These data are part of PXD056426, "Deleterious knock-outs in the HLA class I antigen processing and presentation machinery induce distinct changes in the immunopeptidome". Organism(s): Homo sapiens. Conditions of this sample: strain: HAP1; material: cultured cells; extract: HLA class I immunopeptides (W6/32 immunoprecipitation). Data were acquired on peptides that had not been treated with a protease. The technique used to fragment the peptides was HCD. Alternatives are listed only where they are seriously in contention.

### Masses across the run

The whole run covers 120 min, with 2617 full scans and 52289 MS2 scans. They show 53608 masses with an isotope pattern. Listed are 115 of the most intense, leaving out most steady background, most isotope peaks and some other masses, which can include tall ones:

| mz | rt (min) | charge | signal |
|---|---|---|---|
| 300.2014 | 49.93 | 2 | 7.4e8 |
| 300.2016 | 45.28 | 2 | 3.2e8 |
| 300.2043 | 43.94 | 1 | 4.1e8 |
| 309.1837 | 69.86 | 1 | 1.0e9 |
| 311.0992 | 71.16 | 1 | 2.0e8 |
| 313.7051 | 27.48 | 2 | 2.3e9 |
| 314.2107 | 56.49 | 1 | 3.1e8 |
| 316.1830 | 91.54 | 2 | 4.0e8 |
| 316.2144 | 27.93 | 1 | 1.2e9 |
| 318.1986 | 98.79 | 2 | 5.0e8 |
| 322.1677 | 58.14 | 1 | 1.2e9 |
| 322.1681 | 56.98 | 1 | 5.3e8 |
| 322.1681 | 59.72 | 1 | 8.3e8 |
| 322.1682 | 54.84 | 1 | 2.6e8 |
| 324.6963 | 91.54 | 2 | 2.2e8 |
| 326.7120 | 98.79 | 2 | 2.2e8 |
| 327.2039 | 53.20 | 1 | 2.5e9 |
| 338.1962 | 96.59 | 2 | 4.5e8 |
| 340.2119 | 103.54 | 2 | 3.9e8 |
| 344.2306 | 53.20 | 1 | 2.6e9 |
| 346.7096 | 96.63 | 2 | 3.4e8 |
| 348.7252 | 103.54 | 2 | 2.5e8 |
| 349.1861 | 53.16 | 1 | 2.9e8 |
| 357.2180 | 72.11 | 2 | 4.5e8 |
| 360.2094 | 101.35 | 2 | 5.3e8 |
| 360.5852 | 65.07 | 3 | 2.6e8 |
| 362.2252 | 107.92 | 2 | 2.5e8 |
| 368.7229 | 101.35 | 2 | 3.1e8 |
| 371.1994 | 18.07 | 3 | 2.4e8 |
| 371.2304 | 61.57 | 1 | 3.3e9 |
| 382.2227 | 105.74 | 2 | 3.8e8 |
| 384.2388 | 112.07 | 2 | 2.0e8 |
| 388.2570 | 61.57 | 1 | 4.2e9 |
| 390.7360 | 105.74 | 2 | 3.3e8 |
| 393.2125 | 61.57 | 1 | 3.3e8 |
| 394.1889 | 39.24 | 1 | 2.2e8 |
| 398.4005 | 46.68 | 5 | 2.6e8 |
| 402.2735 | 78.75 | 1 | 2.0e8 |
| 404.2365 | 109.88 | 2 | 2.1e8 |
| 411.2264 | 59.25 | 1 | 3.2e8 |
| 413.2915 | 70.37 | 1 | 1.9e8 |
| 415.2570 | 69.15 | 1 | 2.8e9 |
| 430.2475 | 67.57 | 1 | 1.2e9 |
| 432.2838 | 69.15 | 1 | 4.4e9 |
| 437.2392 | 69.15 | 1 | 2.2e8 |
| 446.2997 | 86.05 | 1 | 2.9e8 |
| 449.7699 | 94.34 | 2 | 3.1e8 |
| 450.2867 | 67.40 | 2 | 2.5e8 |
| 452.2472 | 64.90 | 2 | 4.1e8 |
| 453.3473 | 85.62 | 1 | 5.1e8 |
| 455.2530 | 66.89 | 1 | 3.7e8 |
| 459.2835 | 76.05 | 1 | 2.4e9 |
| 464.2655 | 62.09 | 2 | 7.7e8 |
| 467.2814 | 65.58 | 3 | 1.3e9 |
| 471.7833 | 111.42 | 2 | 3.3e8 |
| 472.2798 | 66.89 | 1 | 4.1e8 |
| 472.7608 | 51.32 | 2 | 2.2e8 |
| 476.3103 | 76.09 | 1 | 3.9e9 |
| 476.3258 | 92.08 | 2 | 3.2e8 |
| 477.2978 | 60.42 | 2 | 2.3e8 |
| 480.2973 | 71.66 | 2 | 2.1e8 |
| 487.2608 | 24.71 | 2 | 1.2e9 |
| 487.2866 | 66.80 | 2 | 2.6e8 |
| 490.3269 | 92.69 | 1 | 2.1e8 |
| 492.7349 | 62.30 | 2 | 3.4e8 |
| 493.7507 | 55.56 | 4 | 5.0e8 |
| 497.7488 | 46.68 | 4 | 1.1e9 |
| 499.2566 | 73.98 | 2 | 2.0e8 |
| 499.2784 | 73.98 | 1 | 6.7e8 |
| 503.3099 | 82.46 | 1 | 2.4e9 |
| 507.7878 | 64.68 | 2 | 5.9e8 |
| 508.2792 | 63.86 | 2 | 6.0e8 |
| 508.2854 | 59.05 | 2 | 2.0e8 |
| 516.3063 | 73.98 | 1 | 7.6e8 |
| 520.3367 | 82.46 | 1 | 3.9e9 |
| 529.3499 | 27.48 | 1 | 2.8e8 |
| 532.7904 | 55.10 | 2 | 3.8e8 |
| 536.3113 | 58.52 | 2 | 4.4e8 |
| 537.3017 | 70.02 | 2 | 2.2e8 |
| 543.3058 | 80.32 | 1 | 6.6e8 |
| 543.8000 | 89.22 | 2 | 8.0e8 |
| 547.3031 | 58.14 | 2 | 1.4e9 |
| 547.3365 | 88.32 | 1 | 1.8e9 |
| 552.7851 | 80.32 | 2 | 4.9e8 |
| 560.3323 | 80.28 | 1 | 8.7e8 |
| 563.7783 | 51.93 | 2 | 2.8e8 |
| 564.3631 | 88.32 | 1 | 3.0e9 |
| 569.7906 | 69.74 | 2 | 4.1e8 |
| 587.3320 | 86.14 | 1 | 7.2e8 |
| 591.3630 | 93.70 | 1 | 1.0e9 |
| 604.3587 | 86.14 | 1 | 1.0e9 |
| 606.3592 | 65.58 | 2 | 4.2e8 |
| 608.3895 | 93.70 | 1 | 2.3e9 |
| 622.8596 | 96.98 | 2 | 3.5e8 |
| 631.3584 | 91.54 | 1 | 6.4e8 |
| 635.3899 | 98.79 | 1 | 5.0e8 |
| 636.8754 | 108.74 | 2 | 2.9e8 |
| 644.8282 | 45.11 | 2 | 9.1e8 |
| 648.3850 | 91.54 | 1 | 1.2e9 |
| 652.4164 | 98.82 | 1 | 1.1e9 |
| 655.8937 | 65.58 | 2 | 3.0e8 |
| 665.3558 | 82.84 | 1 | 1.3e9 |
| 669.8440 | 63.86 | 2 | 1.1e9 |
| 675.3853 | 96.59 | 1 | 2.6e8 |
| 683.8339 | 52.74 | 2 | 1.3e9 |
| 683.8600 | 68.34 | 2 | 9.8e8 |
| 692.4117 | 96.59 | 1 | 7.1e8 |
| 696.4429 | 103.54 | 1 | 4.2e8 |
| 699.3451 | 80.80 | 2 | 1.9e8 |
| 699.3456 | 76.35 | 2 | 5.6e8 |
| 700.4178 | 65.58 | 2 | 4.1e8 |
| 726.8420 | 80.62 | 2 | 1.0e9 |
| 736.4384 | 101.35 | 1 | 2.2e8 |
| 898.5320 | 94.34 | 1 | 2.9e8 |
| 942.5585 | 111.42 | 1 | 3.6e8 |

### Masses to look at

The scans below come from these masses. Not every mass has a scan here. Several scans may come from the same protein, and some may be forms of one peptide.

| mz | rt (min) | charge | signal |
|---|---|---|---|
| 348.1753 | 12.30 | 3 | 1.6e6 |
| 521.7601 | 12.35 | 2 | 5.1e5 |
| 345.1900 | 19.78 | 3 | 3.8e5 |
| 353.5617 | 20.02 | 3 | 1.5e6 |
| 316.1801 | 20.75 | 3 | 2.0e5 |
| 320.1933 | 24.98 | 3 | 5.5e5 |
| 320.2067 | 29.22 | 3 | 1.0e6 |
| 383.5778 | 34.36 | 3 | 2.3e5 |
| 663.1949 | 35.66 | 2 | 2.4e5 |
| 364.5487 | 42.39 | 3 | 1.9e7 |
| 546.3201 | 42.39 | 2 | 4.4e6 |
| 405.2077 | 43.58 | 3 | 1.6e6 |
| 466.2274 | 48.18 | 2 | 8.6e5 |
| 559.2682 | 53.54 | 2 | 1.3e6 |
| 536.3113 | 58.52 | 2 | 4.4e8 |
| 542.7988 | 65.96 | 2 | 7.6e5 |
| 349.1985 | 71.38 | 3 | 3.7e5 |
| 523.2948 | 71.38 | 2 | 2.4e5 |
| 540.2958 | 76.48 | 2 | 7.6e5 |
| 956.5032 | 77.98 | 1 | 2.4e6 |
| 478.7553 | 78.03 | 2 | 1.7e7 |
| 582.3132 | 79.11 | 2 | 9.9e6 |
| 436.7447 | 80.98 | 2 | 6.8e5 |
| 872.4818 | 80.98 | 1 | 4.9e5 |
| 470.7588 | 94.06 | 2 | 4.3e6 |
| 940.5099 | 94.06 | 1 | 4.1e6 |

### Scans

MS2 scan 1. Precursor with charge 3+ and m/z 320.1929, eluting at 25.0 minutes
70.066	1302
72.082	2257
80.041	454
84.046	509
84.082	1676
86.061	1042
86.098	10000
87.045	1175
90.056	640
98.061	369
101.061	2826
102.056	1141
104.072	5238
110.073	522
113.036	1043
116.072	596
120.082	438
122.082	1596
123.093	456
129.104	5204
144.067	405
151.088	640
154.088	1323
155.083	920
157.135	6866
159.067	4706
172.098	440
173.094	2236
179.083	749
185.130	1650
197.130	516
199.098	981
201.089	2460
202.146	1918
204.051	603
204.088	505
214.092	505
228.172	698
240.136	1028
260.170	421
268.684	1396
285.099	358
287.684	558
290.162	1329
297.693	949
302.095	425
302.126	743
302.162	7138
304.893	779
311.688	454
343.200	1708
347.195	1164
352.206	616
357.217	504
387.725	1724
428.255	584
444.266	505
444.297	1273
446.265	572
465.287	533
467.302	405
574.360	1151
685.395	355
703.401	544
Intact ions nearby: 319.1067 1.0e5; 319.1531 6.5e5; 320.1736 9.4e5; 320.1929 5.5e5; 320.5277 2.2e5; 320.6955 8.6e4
Top candidate: ALAEKVKEA
Est. probability: 0.99
Source protein: Gem-associated protein 4 (GEMIN4, P57678)
What each peak is:
72.082 → imm V
84.046 → imm E-H2O
84.082 → imm K-NH3
86.098 → imm L/I
90.056 → y1
102.056 → imm E
157.135 → a2
185.130 → b2
201.089 → y2-H2O
228.172 → a3
287.684 → y5 2+
343.200 → y6-H2O 2+
347.195 → y3
352.206 → y6 2+
357.217 → EKV internal
387.725 → y7 2+
428.255 → y4-H2O
444.266 → y8 2+
446.265 → y4
574.360 → y5
685.395 → y6-H2O
703.401 → y6

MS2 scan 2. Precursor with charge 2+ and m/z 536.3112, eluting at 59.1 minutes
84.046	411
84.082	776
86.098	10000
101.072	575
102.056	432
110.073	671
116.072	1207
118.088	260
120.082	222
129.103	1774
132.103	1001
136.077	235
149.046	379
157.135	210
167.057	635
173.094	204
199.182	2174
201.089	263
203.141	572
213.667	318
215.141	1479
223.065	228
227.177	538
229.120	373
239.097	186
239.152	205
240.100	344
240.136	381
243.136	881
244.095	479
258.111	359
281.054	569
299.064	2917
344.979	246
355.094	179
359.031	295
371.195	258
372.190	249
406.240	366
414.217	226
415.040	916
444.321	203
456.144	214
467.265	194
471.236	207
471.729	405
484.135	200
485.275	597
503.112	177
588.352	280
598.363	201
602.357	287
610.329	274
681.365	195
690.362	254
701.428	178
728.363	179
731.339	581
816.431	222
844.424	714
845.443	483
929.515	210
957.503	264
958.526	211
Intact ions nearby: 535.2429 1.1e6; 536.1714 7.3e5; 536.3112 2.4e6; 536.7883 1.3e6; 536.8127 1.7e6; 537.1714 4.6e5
Top candidate: IEQEQKLAL
Est. probability: 0.99
Source protein: Actin-related protein 2 (ACTR2, P61160)
What each peak is:
84.046 → imm E-H2O
84.082 → imm K-NH3
86.098 → imm L/I
101.072 → imm Q
102.056 → imm E
132.103 → y1
203.141 → y2
215.141 → a2
243.136 → b2
371.195 → b3
406.240 → y7-H2O 2+
444.321 → y4
701.428 → y6
958.526 → y8

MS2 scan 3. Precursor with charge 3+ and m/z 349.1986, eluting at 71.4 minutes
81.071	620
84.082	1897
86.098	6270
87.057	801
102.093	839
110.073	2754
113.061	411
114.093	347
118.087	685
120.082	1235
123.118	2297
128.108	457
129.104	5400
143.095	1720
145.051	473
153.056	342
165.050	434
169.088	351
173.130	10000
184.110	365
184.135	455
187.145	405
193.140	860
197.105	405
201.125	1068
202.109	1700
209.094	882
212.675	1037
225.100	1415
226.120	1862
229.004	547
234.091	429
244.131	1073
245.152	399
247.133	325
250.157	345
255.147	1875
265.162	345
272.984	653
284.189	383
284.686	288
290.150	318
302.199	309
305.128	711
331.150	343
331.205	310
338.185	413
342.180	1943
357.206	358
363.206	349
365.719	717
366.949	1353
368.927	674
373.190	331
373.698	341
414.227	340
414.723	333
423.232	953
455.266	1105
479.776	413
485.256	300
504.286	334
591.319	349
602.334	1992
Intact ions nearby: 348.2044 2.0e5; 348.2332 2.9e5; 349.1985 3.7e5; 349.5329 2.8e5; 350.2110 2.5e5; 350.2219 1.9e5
Top candidate: SLDKFLSHV
Est. probability: 0.99
Source protein: Hemoglobin subunit theta-1 (HBQ1, P09105) (or a close relative)
What each peak is:
84.082 → imm K-NH3
86.098 → imm L/I
110.073 → imm H
118.087 → y1
120.082 → imm F
173.130 → a2
197.105 → SH-CO internal
201.125 → b2
225.100 → SH internal
244.131 → DK internal
255.147 → y2
338.185 → LSH internal
342.180 → y3
357.206 → y6-NH3 2+
365.719 → y6 2+
414.227 → y7-H2O 2+
414.723 → y7-NH3 2+
423.232 → y7 2+
455.266 → y4
479.776 → y8 2+
485.256 → FLSH internal
504.286 → LDKF internal
591.319 → b5
602.334 → y5

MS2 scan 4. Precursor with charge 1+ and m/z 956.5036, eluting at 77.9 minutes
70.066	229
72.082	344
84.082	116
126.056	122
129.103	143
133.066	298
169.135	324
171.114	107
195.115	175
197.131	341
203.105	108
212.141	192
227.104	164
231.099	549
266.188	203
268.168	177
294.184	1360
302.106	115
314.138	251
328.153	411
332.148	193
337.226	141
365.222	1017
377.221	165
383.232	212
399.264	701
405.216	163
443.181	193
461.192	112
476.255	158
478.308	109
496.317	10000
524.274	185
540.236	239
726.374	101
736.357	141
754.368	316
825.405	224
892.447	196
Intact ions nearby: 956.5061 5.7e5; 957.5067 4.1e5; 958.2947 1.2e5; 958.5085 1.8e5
Top candidate: TETEPPVAL
Est. probability: 0.99
Source protein: Steroid hormone receptor ERR1 (ESRRA, P11474)
What each peak is:
70.066 → imm P
72.082 → imm V
169.135 → PV-CO internal
171.114 → VA internal
195.115 → PP internal
197.131 → PV internal
203.105 → a2
227.104 → EP internal
231.099 → b2
268.168 → PVA internal
294.184 → PPV internal
328.153 → TEP internal
332.148 → b3
365.222 → PPVA internal
399.264 → y4
443.181 → b4-H2O
461.192 → b4
496.317 → y5
540.236 → b5-H2O
726.374 → a7
736.357 → b7-H2O
754.368 → b7
825.405 → b8

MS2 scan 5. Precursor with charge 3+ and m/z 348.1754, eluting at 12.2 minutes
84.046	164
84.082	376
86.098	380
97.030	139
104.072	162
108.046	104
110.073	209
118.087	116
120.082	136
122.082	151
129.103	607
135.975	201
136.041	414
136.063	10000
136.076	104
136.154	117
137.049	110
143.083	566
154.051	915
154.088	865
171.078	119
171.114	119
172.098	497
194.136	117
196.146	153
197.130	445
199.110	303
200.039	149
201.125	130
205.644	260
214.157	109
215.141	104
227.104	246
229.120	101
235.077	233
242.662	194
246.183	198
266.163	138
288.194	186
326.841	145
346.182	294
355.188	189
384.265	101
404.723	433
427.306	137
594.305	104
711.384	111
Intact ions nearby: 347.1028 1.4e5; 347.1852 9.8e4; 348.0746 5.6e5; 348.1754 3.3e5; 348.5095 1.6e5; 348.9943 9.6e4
Top candidate: SM(+15.99)PEQAHKV
Est. probability: 0.90
Source protein: Lon protease homolog 2, peroxisomal (LONP2, Q86WA8)
What each peak is:
84.046 → imm E-H2O
84.082 → imm K-NH3
110.073 → imm H
118.087 → y1
171.078 → b2-CH4SO
235.077 → b2
246.183 → y2
326.841 → precursor-CH4SO 3+
404.723 → y7 2+
711.384 → y6

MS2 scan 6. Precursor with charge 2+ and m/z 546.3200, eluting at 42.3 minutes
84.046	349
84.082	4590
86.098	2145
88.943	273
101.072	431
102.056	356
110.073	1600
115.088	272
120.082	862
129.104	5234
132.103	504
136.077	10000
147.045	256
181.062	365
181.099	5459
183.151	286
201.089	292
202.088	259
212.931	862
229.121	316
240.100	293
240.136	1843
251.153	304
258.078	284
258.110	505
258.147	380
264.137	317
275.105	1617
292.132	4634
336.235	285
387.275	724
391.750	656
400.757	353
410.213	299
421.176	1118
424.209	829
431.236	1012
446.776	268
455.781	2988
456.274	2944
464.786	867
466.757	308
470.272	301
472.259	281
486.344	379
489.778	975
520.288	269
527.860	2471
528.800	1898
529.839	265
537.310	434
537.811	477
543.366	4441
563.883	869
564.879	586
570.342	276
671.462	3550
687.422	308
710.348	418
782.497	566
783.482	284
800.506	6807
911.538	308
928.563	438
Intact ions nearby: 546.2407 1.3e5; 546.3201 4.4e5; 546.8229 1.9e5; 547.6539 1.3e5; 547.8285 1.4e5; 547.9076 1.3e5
Top candidate: YQEKGVRVL
Est. probability: 0.99
Source protein: Actin-related protein 2 (ACTR2, P61160)
What each peak is:
84.046 → imm E-H2O
84.082 → imm K-NH3
86.098 → imm L/I
101.072 → imm Q
102.056 → imm E
132.103 → y1
136.077 → imm Y
240.100 → QE-H2O internal
240.136 → EK-H2O internal
258.110 → QE internal
258.147 → EK internal
264.137 → a2
275.105 → b2-NH3
292.132 → b2
336.235 → y6 2+
387.275 → y3
391.750 → y7-H2O 2+
400.757 → y7 2+
421.176 → b3
431.236 → b7 2+
455.781 → y8-H2O 2+
456.274 → y8-NH3 2+
464.786 → y8 2+
472.259 → b8-NH3 2+
486.344 → y4
537.310 → precursor-H2O 2+
537.811 → precursor-NH3 2+
543.366 → y5
671.462 → y6
782.497 → y7-H2O
783.482 → y7-NH3
800.506 → y7
911.538 → y8-NH3
928.563 → y8

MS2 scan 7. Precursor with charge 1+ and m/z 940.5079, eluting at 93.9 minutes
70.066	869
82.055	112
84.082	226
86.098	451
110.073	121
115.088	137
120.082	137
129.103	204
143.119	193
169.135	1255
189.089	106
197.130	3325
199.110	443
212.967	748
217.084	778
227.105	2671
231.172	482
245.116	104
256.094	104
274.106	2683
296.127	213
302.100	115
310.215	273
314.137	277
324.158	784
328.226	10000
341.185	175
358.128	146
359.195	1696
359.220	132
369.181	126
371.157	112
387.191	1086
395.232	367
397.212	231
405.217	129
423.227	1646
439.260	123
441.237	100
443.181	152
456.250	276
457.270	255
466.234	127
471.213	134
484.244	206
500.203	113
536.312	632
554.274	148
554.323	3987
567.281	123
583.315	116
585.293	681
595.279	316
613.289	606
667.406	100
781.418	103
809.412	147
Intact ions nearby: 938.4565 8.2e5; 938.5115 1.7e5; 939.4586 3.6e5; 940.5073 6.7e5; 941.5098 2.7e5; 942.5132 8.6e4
Top candidate: SEGLPEPVL
Est. probability: 0.99
Source protein: Large ribosomal subunit protein uL4m (MRPL4, Q9BYD3)
What each peak is:
70.066 → imm P
86.098 → imm L/I
169.135 → PV-CO internal
189.089 → a2
197.130 → PV internal
199.110 → PE-CO internal
217.084 → b2
227.105 → PE internal
231.172 → y2
274.106 → b3
310.215 → y3-H2O
324.158 → PEP internal
328.226 → y3
359.195 → a4
369.181 → b4-H2O
387.191 → b4
397.212 → EGLP internal
423.227 → PEPV internal
439.260 → y4-H2O
456.250 → a5
457.270 → y4
466.234 → b5-H2O
484.244 → b5
536.312 → y5-H2O
554.323 → y5
585.293 → a6
595.279 → b6-H2O
613.289 → b6
667.406 → y6
781.418 → a8
809.412 → b8

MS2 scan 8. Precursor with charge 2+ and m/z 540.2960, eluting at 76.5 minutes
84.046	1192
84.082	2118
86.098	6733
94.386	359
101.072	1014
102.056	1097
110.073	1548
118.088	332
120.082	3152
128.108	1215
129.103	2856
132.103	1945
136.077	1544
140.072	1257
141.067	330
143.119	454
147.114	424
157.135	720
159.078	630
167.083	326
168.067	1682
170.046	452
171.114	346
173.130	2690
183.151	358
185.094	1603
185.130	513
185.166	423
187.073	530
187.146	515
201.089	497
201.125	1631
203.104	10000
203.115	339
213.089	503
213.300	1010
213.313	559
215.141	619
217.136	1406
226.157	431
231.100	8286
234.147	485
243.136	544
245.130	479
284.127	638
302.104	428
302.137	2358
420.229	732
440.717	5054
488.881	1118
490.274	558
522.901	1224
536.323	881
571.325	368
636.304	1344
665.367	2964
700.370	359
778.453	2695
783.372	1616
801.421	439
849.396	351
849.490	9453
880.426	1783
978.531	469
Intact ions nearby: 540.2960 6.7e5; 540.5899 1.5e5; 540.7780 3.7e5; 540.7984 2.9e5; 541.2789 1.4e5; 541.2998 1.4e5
Top candidate: TEALERTFL
Est. probability: 0.99
Source protein: Hemoglobin subunit theta-1 (HBQ1, P09105) (or a close relative)
What each peak is:
84.046 → imm E-H2O
86.098 → imm L/I
102.056 → imm E
120.082 → imm F
132.103 → y1
157.135 → AL-CO internal
185.130 → AL internal
201.089 → EA internal
203.104 → a2
213.089 → b2-H2O
215.141 → LE-CO internal
231.100 → b2
243.136 → LE internal
284.127 → b3-H2O
302.137 → b3
536.323 → y4
665.367 → y5
700.370 → b6
778.453 → y6
801.421 → b7
849.490 → y7
978.531 → y8

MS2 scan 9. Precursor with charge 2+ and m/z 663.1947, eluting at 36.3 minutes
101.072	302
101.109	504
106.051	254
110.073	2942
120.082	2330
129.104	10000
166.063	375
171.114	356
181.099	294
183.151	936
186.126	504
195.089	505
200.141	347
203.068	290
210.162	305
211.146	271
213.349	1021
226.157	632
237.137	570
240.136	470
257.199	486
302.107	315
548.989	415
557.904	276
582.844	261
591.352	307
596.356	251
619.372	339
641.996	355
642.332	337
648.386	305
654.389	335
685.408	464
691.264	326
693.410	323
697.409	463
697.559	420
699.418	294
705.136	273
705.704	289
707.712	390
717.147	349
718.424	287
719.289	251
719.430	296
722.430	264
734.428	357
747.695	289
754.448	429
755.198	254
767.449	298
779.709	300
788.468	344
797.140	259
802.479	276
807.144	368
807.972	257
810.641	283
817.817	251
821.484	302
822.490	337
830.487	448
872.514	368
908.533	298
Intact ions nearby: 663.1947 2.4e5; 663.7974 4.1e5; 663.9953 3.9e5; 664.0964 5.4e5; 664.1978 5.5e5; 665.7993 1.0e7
Top candidate: unassigned

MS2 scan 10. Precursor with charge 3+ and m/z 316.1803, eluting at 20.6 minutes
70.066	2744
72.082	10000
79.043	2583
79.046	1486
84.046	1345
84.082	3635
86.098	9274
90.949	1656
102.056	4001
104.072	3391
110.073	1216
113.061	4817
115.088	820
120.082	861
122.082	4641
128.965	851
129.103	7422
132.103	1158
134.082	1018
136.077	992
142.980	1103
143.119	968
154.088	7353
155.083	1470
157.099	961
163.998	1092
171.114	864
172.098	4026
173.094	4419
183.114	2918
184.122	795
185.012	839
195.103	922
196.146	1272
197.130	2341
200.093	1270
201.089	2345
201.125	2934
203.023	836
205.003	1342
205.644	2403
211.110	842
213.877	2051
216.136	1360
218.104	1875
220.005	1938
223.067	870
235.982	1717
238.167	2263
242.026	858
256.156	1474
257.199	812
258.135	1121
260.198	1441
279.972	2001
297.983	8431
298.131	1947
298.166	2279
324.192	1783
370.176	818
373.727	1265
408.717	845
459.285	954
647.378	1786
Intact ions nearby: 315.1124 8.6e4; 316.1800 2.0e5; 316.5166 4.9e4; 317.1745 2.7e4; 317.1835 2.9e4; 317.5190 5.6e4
Top candidate: no confident match

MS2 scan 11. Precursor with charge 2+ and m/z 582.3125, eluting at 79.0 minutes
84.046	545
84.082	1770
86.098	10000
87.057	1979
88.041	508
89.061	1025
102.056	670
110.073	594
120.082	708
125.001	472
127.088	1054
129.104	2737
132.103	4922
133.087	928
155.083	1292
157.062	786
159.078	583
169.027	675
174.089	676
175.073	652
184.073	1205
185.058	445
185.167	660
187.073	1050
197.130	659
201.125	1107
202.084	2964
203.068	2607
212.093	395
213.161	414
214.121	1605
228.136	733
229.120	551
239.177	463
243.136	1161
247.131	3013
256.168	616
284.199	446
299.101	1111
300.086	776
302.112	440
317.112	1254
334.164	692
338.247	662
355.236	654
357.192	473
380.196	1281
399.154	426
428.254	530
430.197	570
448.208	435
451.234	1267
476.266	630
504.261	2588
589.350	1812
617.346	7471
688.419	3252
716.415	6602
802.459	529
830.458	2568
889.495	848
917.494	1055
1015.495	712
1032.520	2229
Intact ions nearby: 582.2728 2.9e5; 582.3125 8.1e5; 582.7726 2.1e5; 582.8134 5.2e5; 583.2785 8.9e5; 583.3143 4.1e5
Top candidate: REAFLVNSDL
Est. probability: 0.99
Source protein: Origin recognition complex subunit 2 (ORC2, Q13416)
What each peak is:
84.046 → imm E-H2O
86.098 → imm L/I
87.057 → imm N
88.041 → imm D
102.056 → imm E
120.082 → imm F
132.103 → y1
174.089 → NS-CO internal
175.073 → SD-CO internal
184.073 → NS-H2O internal
185.058 → SD-H2O internal
185.167 → LV-CO internal
202.084 → NS internal
203.068 → SD internal
213.161 → LV internal
214.121 → VN internal
229.120 → y2-H2O
247.131 → y2
299.101 → NSD-H2O internal
317.112 → NSD internal
334.164 → y3
357.192 → b3
430.197 → y4-H2O
448.208 → y4
476.266 → a4
504.261 → b4
589.350 → a5
617.346 → b5
688.419 → a6
716.415 → b6
802.459 → a7
830.458 → b7
889.495 → a8
917.494 → b8
1015.495 → b9-NH3
1032.520 → b9

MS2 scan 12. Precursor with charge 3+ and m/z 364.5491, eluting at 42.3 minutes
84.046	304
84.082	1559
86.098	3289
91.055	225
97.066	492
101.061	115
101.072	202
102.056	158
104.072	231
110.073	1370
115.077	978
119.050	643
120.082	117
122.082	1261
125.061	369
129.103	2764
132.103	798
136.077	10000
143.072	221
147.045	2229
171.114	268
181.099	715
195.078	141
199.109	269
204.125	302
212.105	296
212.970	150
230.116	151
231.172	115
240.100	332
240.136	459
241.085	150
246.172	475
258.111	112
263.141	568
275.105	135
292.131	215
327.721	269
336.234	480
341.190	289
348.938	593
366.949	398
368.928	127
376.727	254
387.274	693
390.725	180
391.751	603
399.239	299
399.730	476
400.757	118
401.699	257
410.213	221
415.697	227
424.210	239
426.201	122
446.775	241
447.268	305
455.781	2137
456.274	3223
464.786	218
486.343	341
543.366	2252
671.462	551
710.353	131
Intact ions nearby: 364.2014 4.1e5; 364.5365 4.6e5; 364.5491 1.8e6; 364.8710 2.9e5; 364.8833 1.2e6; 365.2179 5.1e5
Same neutral mass as scan 6, at another charge and at about the same time. The peaks in common include scan 6's y1, y3, y4, y5, y6, y6 2+, y7 2+ and y8 2+.
Top candidate: YQEKGVRVL
Est. probability: 0.99
Source protein: Actin-related protein 2 (ACTR2, P61160)
What each peak is:
84.046 → imm E-H2O
84.082 → imm K-NH3
86.098 → imm L/I
101.072 → imm Q
102.056 → imm E
132.103 → y1
136.077 → imm Y
230.116 → QE-CO internal
231.172 → y2
240.100 → QE-H2O internal
258.111 → QE internal
275.105 → b2-NH3
292.131 → b2
327.721 → y6-NH3 2+
336.234 → y6 2+
387.274 → y3
391.751 → y7-H2O 2+
400.757 → y7 2+
455.781 → y8-H2O 2+
456.274 → y8-NH3 2+
464.786 → y8 2+
486.343 → y4
543.366 → y5
671.462 → y6

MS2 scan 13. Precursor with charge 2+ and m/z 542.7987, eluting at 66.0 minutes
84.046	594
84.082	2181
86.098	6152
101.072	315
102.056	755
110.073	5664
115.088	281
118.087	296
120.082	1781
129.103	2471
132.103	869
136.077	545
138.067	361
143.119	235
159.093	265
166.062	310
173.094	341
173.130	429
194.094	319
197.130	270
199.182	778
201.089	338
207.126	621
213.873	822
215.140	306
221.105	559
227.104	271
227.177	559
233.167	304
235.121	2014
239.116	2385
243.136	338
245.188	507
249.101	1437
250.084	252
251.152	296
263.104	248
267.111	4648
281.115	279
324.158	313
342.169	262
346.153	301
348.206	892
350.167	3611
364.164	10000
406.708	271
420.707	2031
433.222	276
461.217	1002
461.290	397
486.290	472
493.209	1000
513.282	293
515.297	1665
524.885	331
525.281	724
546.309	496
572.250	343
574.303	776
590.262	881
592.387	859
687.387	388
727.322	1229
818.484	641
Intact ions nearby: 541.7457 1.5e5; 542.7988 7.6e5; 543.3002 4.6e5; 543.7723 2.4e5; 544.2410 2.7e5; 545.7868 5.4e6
Top candidate: HEPEPHILL
Est. probability: 0.99
Source protein: Cyclin-dependent kinases regulatory subunit 1 (CKS1B, P61024) (or a close relative)
What each peak is:
84.046 → imm E-H2O
86.098 → imm L/I
102.056 → imm E
110.073 → imm H
132.103 → y1
207.126 → PH-CO internal
227.104 → EP internal
227.177 → y2-H2O
235.121 → PH internal
239.116 → a2
245.188 → y2
249.101 → b2-H2O
251.152 → HI internal
267.111 → b2
324.158 → PEP internal
346.153 → b3-H2O
348.206 → PHI internal
364.164 → b3
420.707 → b7 2+
461.217 → PEPH internal
461.290 → PHIL internal
493.209 → b4
572.250 → b5-H2O
574.303 → PEPHI internal
590.262 → b5
592.387 → y5
687.387 → PEPHIL internal
727.322 → b6
818.484 → y7

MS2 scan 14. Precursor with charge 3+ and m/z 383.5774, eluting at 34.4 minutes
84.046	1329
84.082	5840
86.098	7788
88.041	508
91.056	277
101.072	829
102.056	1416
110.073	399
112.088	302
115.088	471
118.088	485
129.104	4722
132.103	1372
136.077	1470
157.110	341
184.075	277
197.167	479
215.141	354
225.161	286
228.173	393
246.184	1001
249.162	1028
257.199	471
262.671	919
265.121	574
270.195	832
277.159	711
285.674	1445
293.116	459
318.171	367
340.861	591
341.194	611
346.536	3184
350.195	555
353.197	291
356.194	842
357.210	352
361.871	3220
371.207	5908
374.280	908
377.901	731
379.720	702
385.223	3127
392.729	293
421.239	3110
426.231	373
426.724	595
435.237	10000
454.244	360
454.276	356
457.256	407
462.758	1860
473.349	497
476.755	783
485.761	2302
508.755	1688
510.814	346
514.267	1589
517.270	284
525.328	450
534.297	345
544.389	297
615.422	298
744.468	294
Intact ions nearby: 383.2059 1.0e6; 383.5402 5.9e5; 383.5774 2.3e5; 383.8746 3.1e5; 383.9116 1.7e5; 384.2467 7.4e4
Top candidate: KLYEAAVKKV
Est. probability: 0.99
Source protein: N-alpha-acetyltransferase 25, NatB auxiliary subunit (NAA25, Q14CX7)
What each peak is:
84.046 → imm E-H2O
84.082 → imm K-NH3
86.098 → imm L/I
102.056 → imm E
118.088 → y1
136.077 → imm Y
225.161 → b2-NH3
228.173 → y2-H2O
246.184 → y2
374.280 → y3
377.901 → precursor-NH3 3+
473.349 → y4
510.814 → y9 2+
517.270 → b4-NH3
534.297 → b4
544.389 → y5
615.422 → y6
744.468 → y7

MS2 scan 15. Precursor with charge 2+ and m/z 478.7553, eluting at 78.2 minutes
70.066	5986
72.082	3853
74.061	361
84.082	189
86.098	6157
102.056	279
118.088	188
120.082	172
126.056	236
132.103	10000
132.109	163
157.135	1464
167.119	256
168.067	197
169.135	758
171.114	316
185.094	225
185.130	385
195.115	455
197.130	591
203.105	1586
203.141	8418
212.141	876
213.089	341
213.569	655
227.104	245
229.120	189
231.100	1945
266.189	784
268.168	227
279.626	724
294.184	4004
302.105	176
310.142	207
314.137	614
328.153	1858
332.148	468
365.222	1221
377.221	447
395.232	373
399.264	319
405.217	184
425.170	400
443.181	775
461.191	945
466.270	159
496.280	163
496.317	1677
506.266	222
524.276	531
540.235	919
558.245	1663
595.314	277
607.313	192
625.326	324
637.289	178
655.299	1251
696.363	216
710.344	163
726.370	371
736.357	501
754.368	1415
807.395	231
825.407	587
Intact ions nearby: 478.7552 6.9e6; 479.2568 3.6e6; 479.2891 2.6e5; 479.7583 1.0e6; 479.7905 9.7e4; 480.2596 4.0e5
Same neutral mass as scan 4, in a different charge state and at about the same time. Shared peaks include scan 4's b2, b3, b4, b7, b8, y4 and y5.
Top candidate: TETEPPVAL
Est. probability: 0.99
Source protein: Steroid hormone receptor ERR1 (ESRRA, P11474)
What each peak is:
70.066 → imm P
72.082 → imm V
74.061 → a1
86.098 → imm L/I
102.056 → imm E
132.103 → y1
167.119 → PP-CO internal
169.135 → PV-CO internal
171.114 → VA internal
185.130 → y2-H2O
195.115 → PP internal
197.130 → PV internal
203.105 → a2
203.141 → y2
213.089 → b2-H2O
227.104 → EP internal
231.100 → b2
268.168 → PVA internal
294.184 → PPV internal
310.142 → TEP-H2O internal
314.137 → b3-H2O
328.153 → TEP internal
332.148 → b3
365.222 → PPVA internal
399.264 → y4
443.181 → b4-H2O
461.191 → b4
496.317 → y5
540.235 → b5-H2O
558.245 → b5
637.289 → b6-H2O
655.299 → b6
726.370 → a7
736.357 → b7-H2O
754.368 → b7
807.395 → b8-H2O
825.407 → b8

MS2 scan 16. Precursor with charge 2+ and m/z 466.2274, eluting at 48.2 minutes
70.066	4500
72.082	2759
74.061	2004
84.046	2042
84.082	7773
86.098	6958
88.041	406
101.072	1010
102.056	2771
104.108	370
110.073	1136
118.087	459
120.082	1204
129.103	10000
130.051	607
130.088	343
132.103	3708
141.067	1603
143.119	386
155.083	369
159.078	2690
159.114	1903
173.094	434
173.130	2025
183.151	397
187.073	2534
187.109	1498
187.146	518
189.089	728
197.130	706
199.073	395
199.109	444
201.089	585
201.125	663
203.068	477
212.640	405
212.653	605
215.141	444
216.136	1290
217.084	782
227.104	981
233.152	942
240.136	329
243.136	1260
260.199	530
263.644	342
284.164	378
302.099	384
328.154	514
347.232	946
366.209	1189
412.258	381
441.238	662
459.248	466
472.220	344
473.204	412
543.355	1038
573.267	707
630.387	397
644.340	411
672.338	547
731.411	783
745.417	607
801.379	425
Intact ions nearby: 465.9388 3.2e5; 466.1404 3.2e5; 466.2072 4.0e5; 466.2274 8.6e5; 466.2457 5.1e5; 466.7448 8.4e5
Top candidate: SEQGAPETL
Est. probability: 0.98
Source protein: NF-kappa-B essential modulator (IKBKG, Q9Y6K9)
What each peak is:
70.066 → imm P
74.061 → imm T
84.046 → imm E-H2O
86.098 → imm L/I
101.072 → imm Q
102.056 → imm E
132.103 → y1
189.089 → a2
199.073 → b2-H2O
215.141 → y2-H2O
217.084 → b2
233.152 → y2
328.154 → PET internal
441.238 → y4-H2O
459.248 → y4
473.204 → b5
Looks chimeric with: GEDSPVSKL [z=2] - b2 187.073, y2 260.199, b3 302.099, y3 347.232, y5 543.355, y6 630.387, y7 745.417

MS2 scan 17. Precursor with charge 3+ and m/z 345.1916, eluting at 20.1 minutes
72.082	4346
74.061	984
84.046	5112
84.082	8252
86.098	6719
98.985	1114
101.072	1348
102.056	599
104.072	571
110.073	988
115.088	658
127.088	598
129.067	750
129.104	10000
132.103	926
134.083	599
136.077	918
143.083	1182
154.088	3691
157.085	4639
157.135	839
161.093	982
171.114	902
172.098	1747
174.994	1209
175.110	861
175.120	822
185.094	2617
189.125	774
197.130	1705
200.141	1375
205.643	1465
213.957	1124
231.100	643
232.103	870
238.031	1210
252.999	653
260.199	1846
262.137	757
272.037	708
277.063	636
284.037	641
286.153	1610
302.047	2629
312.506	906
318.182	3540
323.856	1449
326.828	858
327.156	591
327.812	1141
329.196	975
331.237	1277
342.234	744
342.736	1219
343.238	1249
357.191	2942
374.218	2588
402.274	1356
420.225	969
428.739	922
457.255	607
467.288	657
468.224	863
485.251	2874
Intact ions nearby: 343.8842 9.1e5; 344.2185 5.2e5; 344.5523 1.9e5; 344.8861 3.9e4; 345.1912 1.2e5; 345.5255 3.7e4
Top candidate: REAQM(+15.99)AAKL
Est. probability: 0.99
Source protein: Stathmin (STMN1, P16949)
What each peak is:
84.046 → imm E-H2O
84.082 → imm K-NH3
86.098 → imm L/I
101.072 → imm Q
102.056 → imm E
132.103 → y1
260.199 → y2
286.153 → b2
323.856 → precursor-CH4SO 3+
329.196 → a3
331.237 → y3
357.191 → b3
402.274 → y4
457.255 → a4
468.224 → b4-NH3
485.251 → b4

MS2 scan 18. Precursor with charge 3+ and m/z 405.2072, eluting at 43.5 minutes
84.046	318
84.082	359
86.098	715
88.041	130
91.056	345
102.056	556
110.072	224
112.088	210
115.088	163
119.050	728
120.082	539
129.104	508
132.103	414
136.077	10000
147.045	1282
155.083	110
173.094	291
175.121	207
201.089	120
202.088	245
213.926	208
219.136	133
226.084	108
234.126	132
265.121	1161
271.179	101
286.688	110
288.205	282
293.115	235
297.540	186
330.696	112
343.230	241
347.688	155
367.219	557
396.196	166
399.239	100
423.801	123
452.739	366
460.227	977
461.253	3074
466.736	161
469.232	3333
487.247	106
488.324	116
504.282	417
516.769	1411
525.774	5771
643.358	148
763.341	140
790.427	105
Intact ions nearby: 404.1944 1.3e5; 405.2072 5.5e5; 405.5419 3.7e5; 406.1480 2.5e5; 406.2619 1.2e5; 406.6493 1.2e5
Top candidate: YENFRSERL
Est. probability: 0.99
Source protein: Septin-2 (SEPTIN2, Q15019)
What each peak is:
84.046 → imm E-H2O
86.098 → imm L/I
102.056 → imm E
112.088 → imm R-NH3
120.082 → imm F
132.103 → y1
136.077 → imm Y
265.121 → a2
271.179 → y2-NH3
288.205 → y2
293.115 → b2
330.696 → y5 2+
399.239 → y3-H2O
452.739 → y7-NH3 2+
461.253 → y7 2+
504.282 → y4
516.769 → y8-H2O 2+
525.774 → y8 2+
643.358 → y5-NH3
790.427 → y6-NH3

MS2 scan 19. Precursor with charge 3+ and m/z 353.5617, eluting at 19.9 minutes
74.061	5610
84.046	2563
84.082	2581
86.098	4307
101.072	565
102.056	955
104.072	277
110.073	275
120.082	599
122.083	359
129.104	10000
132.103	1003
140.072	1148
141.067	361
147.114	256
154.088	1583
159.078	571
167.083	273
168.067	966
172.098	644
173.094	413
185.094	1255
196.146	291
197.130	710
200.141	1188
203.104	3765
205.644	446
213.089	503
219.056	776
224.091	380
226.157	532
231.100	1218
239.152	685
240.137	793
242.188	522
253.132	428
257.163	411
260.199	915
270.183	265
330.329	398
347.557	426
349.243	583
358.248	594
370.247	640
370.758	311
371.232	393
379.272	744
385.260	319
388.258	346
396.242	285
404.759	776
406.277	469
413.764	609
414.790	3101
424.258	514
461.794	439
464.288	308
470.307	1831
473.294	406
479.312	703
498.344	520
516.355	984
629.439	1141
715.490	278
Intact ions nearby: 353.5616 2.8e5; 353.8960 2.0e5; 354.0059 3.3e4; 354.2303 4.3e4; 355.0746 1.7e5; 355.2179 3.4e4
Top candidate: TEAKIKQKL
Est. probability: 0.99
Source protein: Structural maintenance of chromosomes protein 1A (SMC1A, Q14683)
What each peak is:
74.061 → a1
84.046 → imm E-H2O
84.082 → imm K-NH3
86.098 → imm L/I
101.072 → imm Q
102.056 → imm E
132.103 → y1
200.141 → AK internal
203.104 → a2
213.089 → b2-H2O
231.100 → b2
242.188 → y2-H2O
257.163 → KQ internal
260.199 → y2
347.557 → precursor-H2O 3+
370.247 → y3-H2O
370.758 → y6-NH3 2+
371.232 → y3-NH3
379.272 → y6 2+
385.260 → KQK internal
388.258 → y3
406.277 → y7-NH3 2+
414.790 → y7 2+
464.288 → b8 2+
470.307 → y8-H2O 2+
479.312 → y8 2+
498.344 → y4-H2O
516.355 → y4
629.439 → y5

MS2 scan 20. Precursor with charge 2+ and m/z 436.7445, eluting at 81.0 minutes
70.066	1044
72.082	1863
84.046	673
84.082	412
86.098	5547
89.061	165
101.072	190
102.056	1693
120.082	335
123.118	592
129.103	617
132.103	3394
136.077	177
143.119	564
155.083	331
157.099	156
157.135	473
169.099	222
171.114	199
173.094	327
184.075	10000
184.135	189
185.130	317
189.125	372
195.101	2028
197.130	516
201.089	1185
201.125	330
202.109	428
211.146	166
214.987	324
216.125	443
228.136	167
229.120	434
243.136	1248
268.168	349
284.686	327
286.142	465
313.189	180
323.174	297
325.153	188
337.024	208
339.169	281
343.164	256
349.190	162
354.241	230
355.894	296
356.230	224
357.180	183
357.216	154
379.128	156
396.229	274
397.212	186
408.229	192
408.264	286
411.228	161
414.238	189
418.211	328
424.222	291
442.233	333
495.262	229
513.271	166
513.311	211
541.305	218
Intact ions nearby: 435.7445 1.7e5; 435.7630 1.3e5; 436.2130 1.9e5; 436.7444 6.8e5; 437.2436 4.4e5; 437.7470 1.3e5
Top candidate: VEGVGVAEL
Est. probability: 0.99
Source protein: Actin-related protein 2 (ACTR2, P61160)
What each peak is:
72.082 → imm V
84.046 → imm E-H2O
86.098 → imm L/I
102.056 → imm E
132.103 → y1
201.125 → a2
228.136 → GVA internal
229.120 → b2
243.136 → y2-H2O
286.142 → b3
313.189 → GVGV internal
343.164 → EGVG internal
357.180 → GVAE internal
414.238 → a5
424.222 → b5-H2O
442.233 → b5
513.311 → a6
541.305 → b6

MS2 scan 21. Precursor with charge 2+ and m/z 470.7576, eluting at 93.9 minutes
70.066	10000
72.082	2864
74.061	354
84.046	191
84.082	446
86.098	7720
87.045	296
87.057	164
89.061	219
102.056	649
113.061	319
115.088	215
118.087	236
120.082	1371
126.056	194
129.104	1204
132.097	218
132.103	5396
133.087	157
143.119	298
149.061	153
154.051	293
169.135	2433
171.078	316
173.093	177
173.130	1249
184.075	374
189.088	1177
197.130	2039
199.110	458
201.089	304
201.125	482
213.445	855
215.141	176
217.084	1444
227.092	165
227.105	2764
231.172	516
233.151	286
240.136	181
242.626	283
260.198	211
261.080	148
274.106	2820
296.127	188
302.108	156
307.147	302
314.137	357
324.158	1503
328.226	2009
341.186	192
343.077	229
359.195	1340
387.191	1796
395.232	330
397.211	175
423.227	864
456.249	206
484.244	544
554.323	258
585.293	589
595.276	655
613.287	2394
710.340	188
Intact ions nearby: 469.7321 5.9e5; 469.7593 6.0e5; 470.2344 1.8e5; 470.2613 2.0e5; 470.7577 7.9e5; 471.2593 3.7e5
The same neutral mass as scan 7, at another charge and at about the same time. The peaks in common include scan 7's b2, b3, b4, b5, b6, y2, y3 and y5.
Top candidate: SEGLPEPVL
Est. probability: 0.98
Source protein: Large ribosomal subunit protein uL4m (MRPL4, Q9BYD3)
What each peak is:
70.066 → imm P
72.082 → imm V
84.046 → imm E-H2O
86.098 → imm L/I
102.056 → imm E
132.103 → y1
169.135 → PV-CO internal
189.088 → a2
197.130 → PV internal
199.110 → PE-CO internal
217.084 → b2
227.105 → PE internal
231.172 → y2
274.106 → b3
324.158 → PEP internal
328.226 → y3
359.195 → a4
387.191 → b4
397.211 → EGLP internal
423.227 → PEPV internal
456.249 → a5
484.244 → b5
554.323 → y5
585.293 → a6
595.276 → b6-H2O
613.287 → b6
710.340 → b7

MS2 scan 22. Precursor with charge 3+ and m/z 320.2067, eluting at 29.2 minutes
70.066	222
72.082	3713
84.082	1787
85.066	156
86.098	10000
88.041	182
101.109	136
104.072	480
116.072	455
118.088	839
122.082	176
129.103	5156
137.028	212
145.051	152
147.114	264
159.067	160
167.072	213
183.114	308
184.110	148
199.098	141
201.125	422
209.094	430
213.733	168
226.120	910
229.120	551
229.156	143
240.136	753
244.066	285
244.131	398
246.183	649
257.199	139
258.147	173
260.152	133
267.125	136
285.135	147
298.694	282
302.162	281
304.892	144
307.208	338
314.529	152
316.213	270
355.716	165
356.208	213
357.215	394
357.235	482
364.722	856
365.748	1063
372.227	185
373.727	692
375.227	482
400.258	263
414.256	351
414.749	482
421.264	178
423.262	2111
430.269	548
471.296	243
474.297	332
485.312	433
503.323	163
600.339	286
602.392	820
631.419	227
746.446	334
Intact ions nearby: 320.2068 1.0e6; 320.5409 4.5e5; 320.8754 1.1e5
Top candidate: LDKKVEKV
Est. probability: 0.95
Source protein: Heat shock protein HSP 90-beta (HSP90AB1, P08238) (or a close relative)
What each peak is:
72.082 → imm V
84.082 → imm K-NH3
86.098 → imm L/I
88.041 → imm D
101.109 → imm K
118.088 → y1
201.125 → a2
229.120 → b2
229.156 → y2-NH3
240.136 → EK-H2O internal
244.131 → DK internal
246.183 → y2
257.199 → KK internal
258.147 → EK internal
314.529 → precursor-NH3 3+
357.215 → b3
357.235 → y6-NH3 2+
365.748 → y6 2+
372.227 → DKK internal
375.227 → y3
414.256 → y7-H2O 2+
414.749 → y7-NH3 2+
421.264 → b7 2+
423.262 → y7 2+
471.296 → DKKV internal
474.297 → y4
485.312 → b4
602.392 → y5

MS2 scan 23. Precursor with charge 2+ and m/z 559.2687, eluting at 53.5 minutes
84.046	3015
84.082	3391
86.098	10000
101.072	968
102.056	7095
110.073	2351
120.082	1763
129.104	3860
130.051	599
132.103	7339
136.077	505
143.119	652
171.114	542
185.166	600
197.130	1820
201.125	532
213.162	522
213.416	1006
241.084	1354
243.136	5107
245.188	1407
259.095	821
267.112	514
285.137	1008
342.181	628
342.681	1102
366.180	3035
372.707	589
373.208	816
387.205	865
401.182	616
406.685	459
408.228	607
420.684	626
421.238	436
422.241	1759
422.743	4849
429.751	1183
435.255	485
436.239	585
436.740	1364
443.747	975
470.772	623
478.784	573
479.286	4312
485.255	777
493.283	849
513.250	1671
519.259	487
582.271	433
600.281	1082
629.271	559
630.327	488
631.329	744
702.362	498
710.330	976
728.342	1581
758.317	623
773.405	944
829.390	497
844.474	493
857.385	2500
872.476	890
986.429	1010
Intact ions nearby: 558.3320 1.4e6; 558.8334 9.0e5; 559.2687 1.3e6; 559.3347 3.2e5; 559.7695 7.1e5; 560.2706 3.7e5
Top candidate: VEHFSQEEL
Est. probability: 0.99
Source protein: CDK5 regulatory subunit-associated protein 2 (CDK5RAP2, Q96SN8)
What each peak is:
84.046 → imm E-H2O
86.098 → imm L/I
101.072 → imm Q
102.056 → imm E
110.073 → imm H
120.082 → imm F
132.103 → y1
201.125 → a2
243.136 → y2-H2O
366.180 → b3
420.684 → b7-NH3 2+
485.255 → a4
513.250 → b4
582.271 → b5-H2O
600.281 → b5
710.330 → b6-H2O
728.342 → b6
829.390 → a7
857.385 → b7
986.429 → b8

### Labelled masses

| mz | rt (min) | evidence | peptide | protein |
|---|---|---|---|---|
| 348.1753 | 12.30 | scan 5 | SM(+15.99)PEQAHKV | LONP2 |
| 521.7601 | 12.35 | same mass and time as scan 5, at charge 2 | SM(+15.99)PEQAHKV | LONP2 |
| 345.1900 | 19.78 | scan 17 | REAQM(+15.99)AAKL | STMN1 |
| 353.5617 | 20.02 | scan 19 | TEAKIKQKL | SMC1A |
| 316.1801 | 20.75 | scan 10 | unknown | - |
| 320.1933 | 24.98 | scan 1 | ALAEKVKEA | GEMIN4 |
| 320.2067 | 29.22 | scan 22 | LDKKVEKV | HSP90AB1 (or a close relative) |
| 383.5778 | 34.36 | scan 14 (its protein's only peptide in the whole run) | KLYEAAVKKV | NAA25 (rests on one peptide) |
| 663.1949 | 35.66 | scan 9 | unknown | - |
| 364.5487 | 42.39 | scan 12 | YQEKGVRVL | ACTR2 |
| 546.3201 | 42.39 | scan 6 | YQEKGVRVL | ACTR2 |
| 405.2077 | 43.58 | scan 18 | YENFRSERL | SEPTIN2 |
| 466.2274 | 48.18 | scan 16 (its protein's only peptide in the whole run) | SEQGAPETL | IKBKG (rests on one peptide) |
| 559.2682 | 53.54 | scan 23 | VEHFSQEEL | CDK5RAP2 |
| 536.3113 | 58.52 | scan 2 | IEQEQKLAL | ACTR2 |
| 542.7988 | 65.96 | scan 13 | HEPEPHILL | CKS1B (or a close relative) |
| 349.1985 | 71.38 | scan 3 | SLDKFLSHV | HBQ1 (or a close relative) |
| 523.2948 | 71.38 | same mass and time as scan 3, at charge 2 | SLDKFLSHV | HBQ1 (or a close relative) |
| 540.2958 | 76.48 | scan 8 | TEALERTFL | HBQ1 (or a close relative) |
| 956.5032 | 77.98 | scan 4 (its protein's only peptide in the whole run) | TETEPPVAL | ESRRA (rests on one peptide) |
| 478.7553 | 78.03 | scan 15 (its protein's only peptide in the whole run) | TETEPPVAL | ESRRA (rests on one peptide) |
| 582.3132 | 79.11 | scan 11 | REAFLVNSDL | ORC2 |
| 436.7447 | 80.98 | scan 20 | VEGVGVAEL | ACTR2 |
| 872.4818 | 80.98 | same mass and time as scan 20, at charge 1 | VEGVGVAEL | ACTR2 |
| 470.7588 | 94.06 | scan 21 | SEGLPEPVL | MRPL4 |
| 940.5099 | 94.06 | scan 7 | SEGLPEPVL | MRPL4 |

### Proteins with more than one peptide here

- Scans 2, 6, 12 and 20: 3 peptides of Actin-related protein 2 (ACTR2, P61160). These scans cover residues 227-235, 273-281 and 378-386 of its 394 residues.
- Scans 3 and 8: 2 peptides of Hemoglobin subunit theta-1 (HBQ1, P09105). These scans cover residues 27-35 and 125-133 of its 142 residues.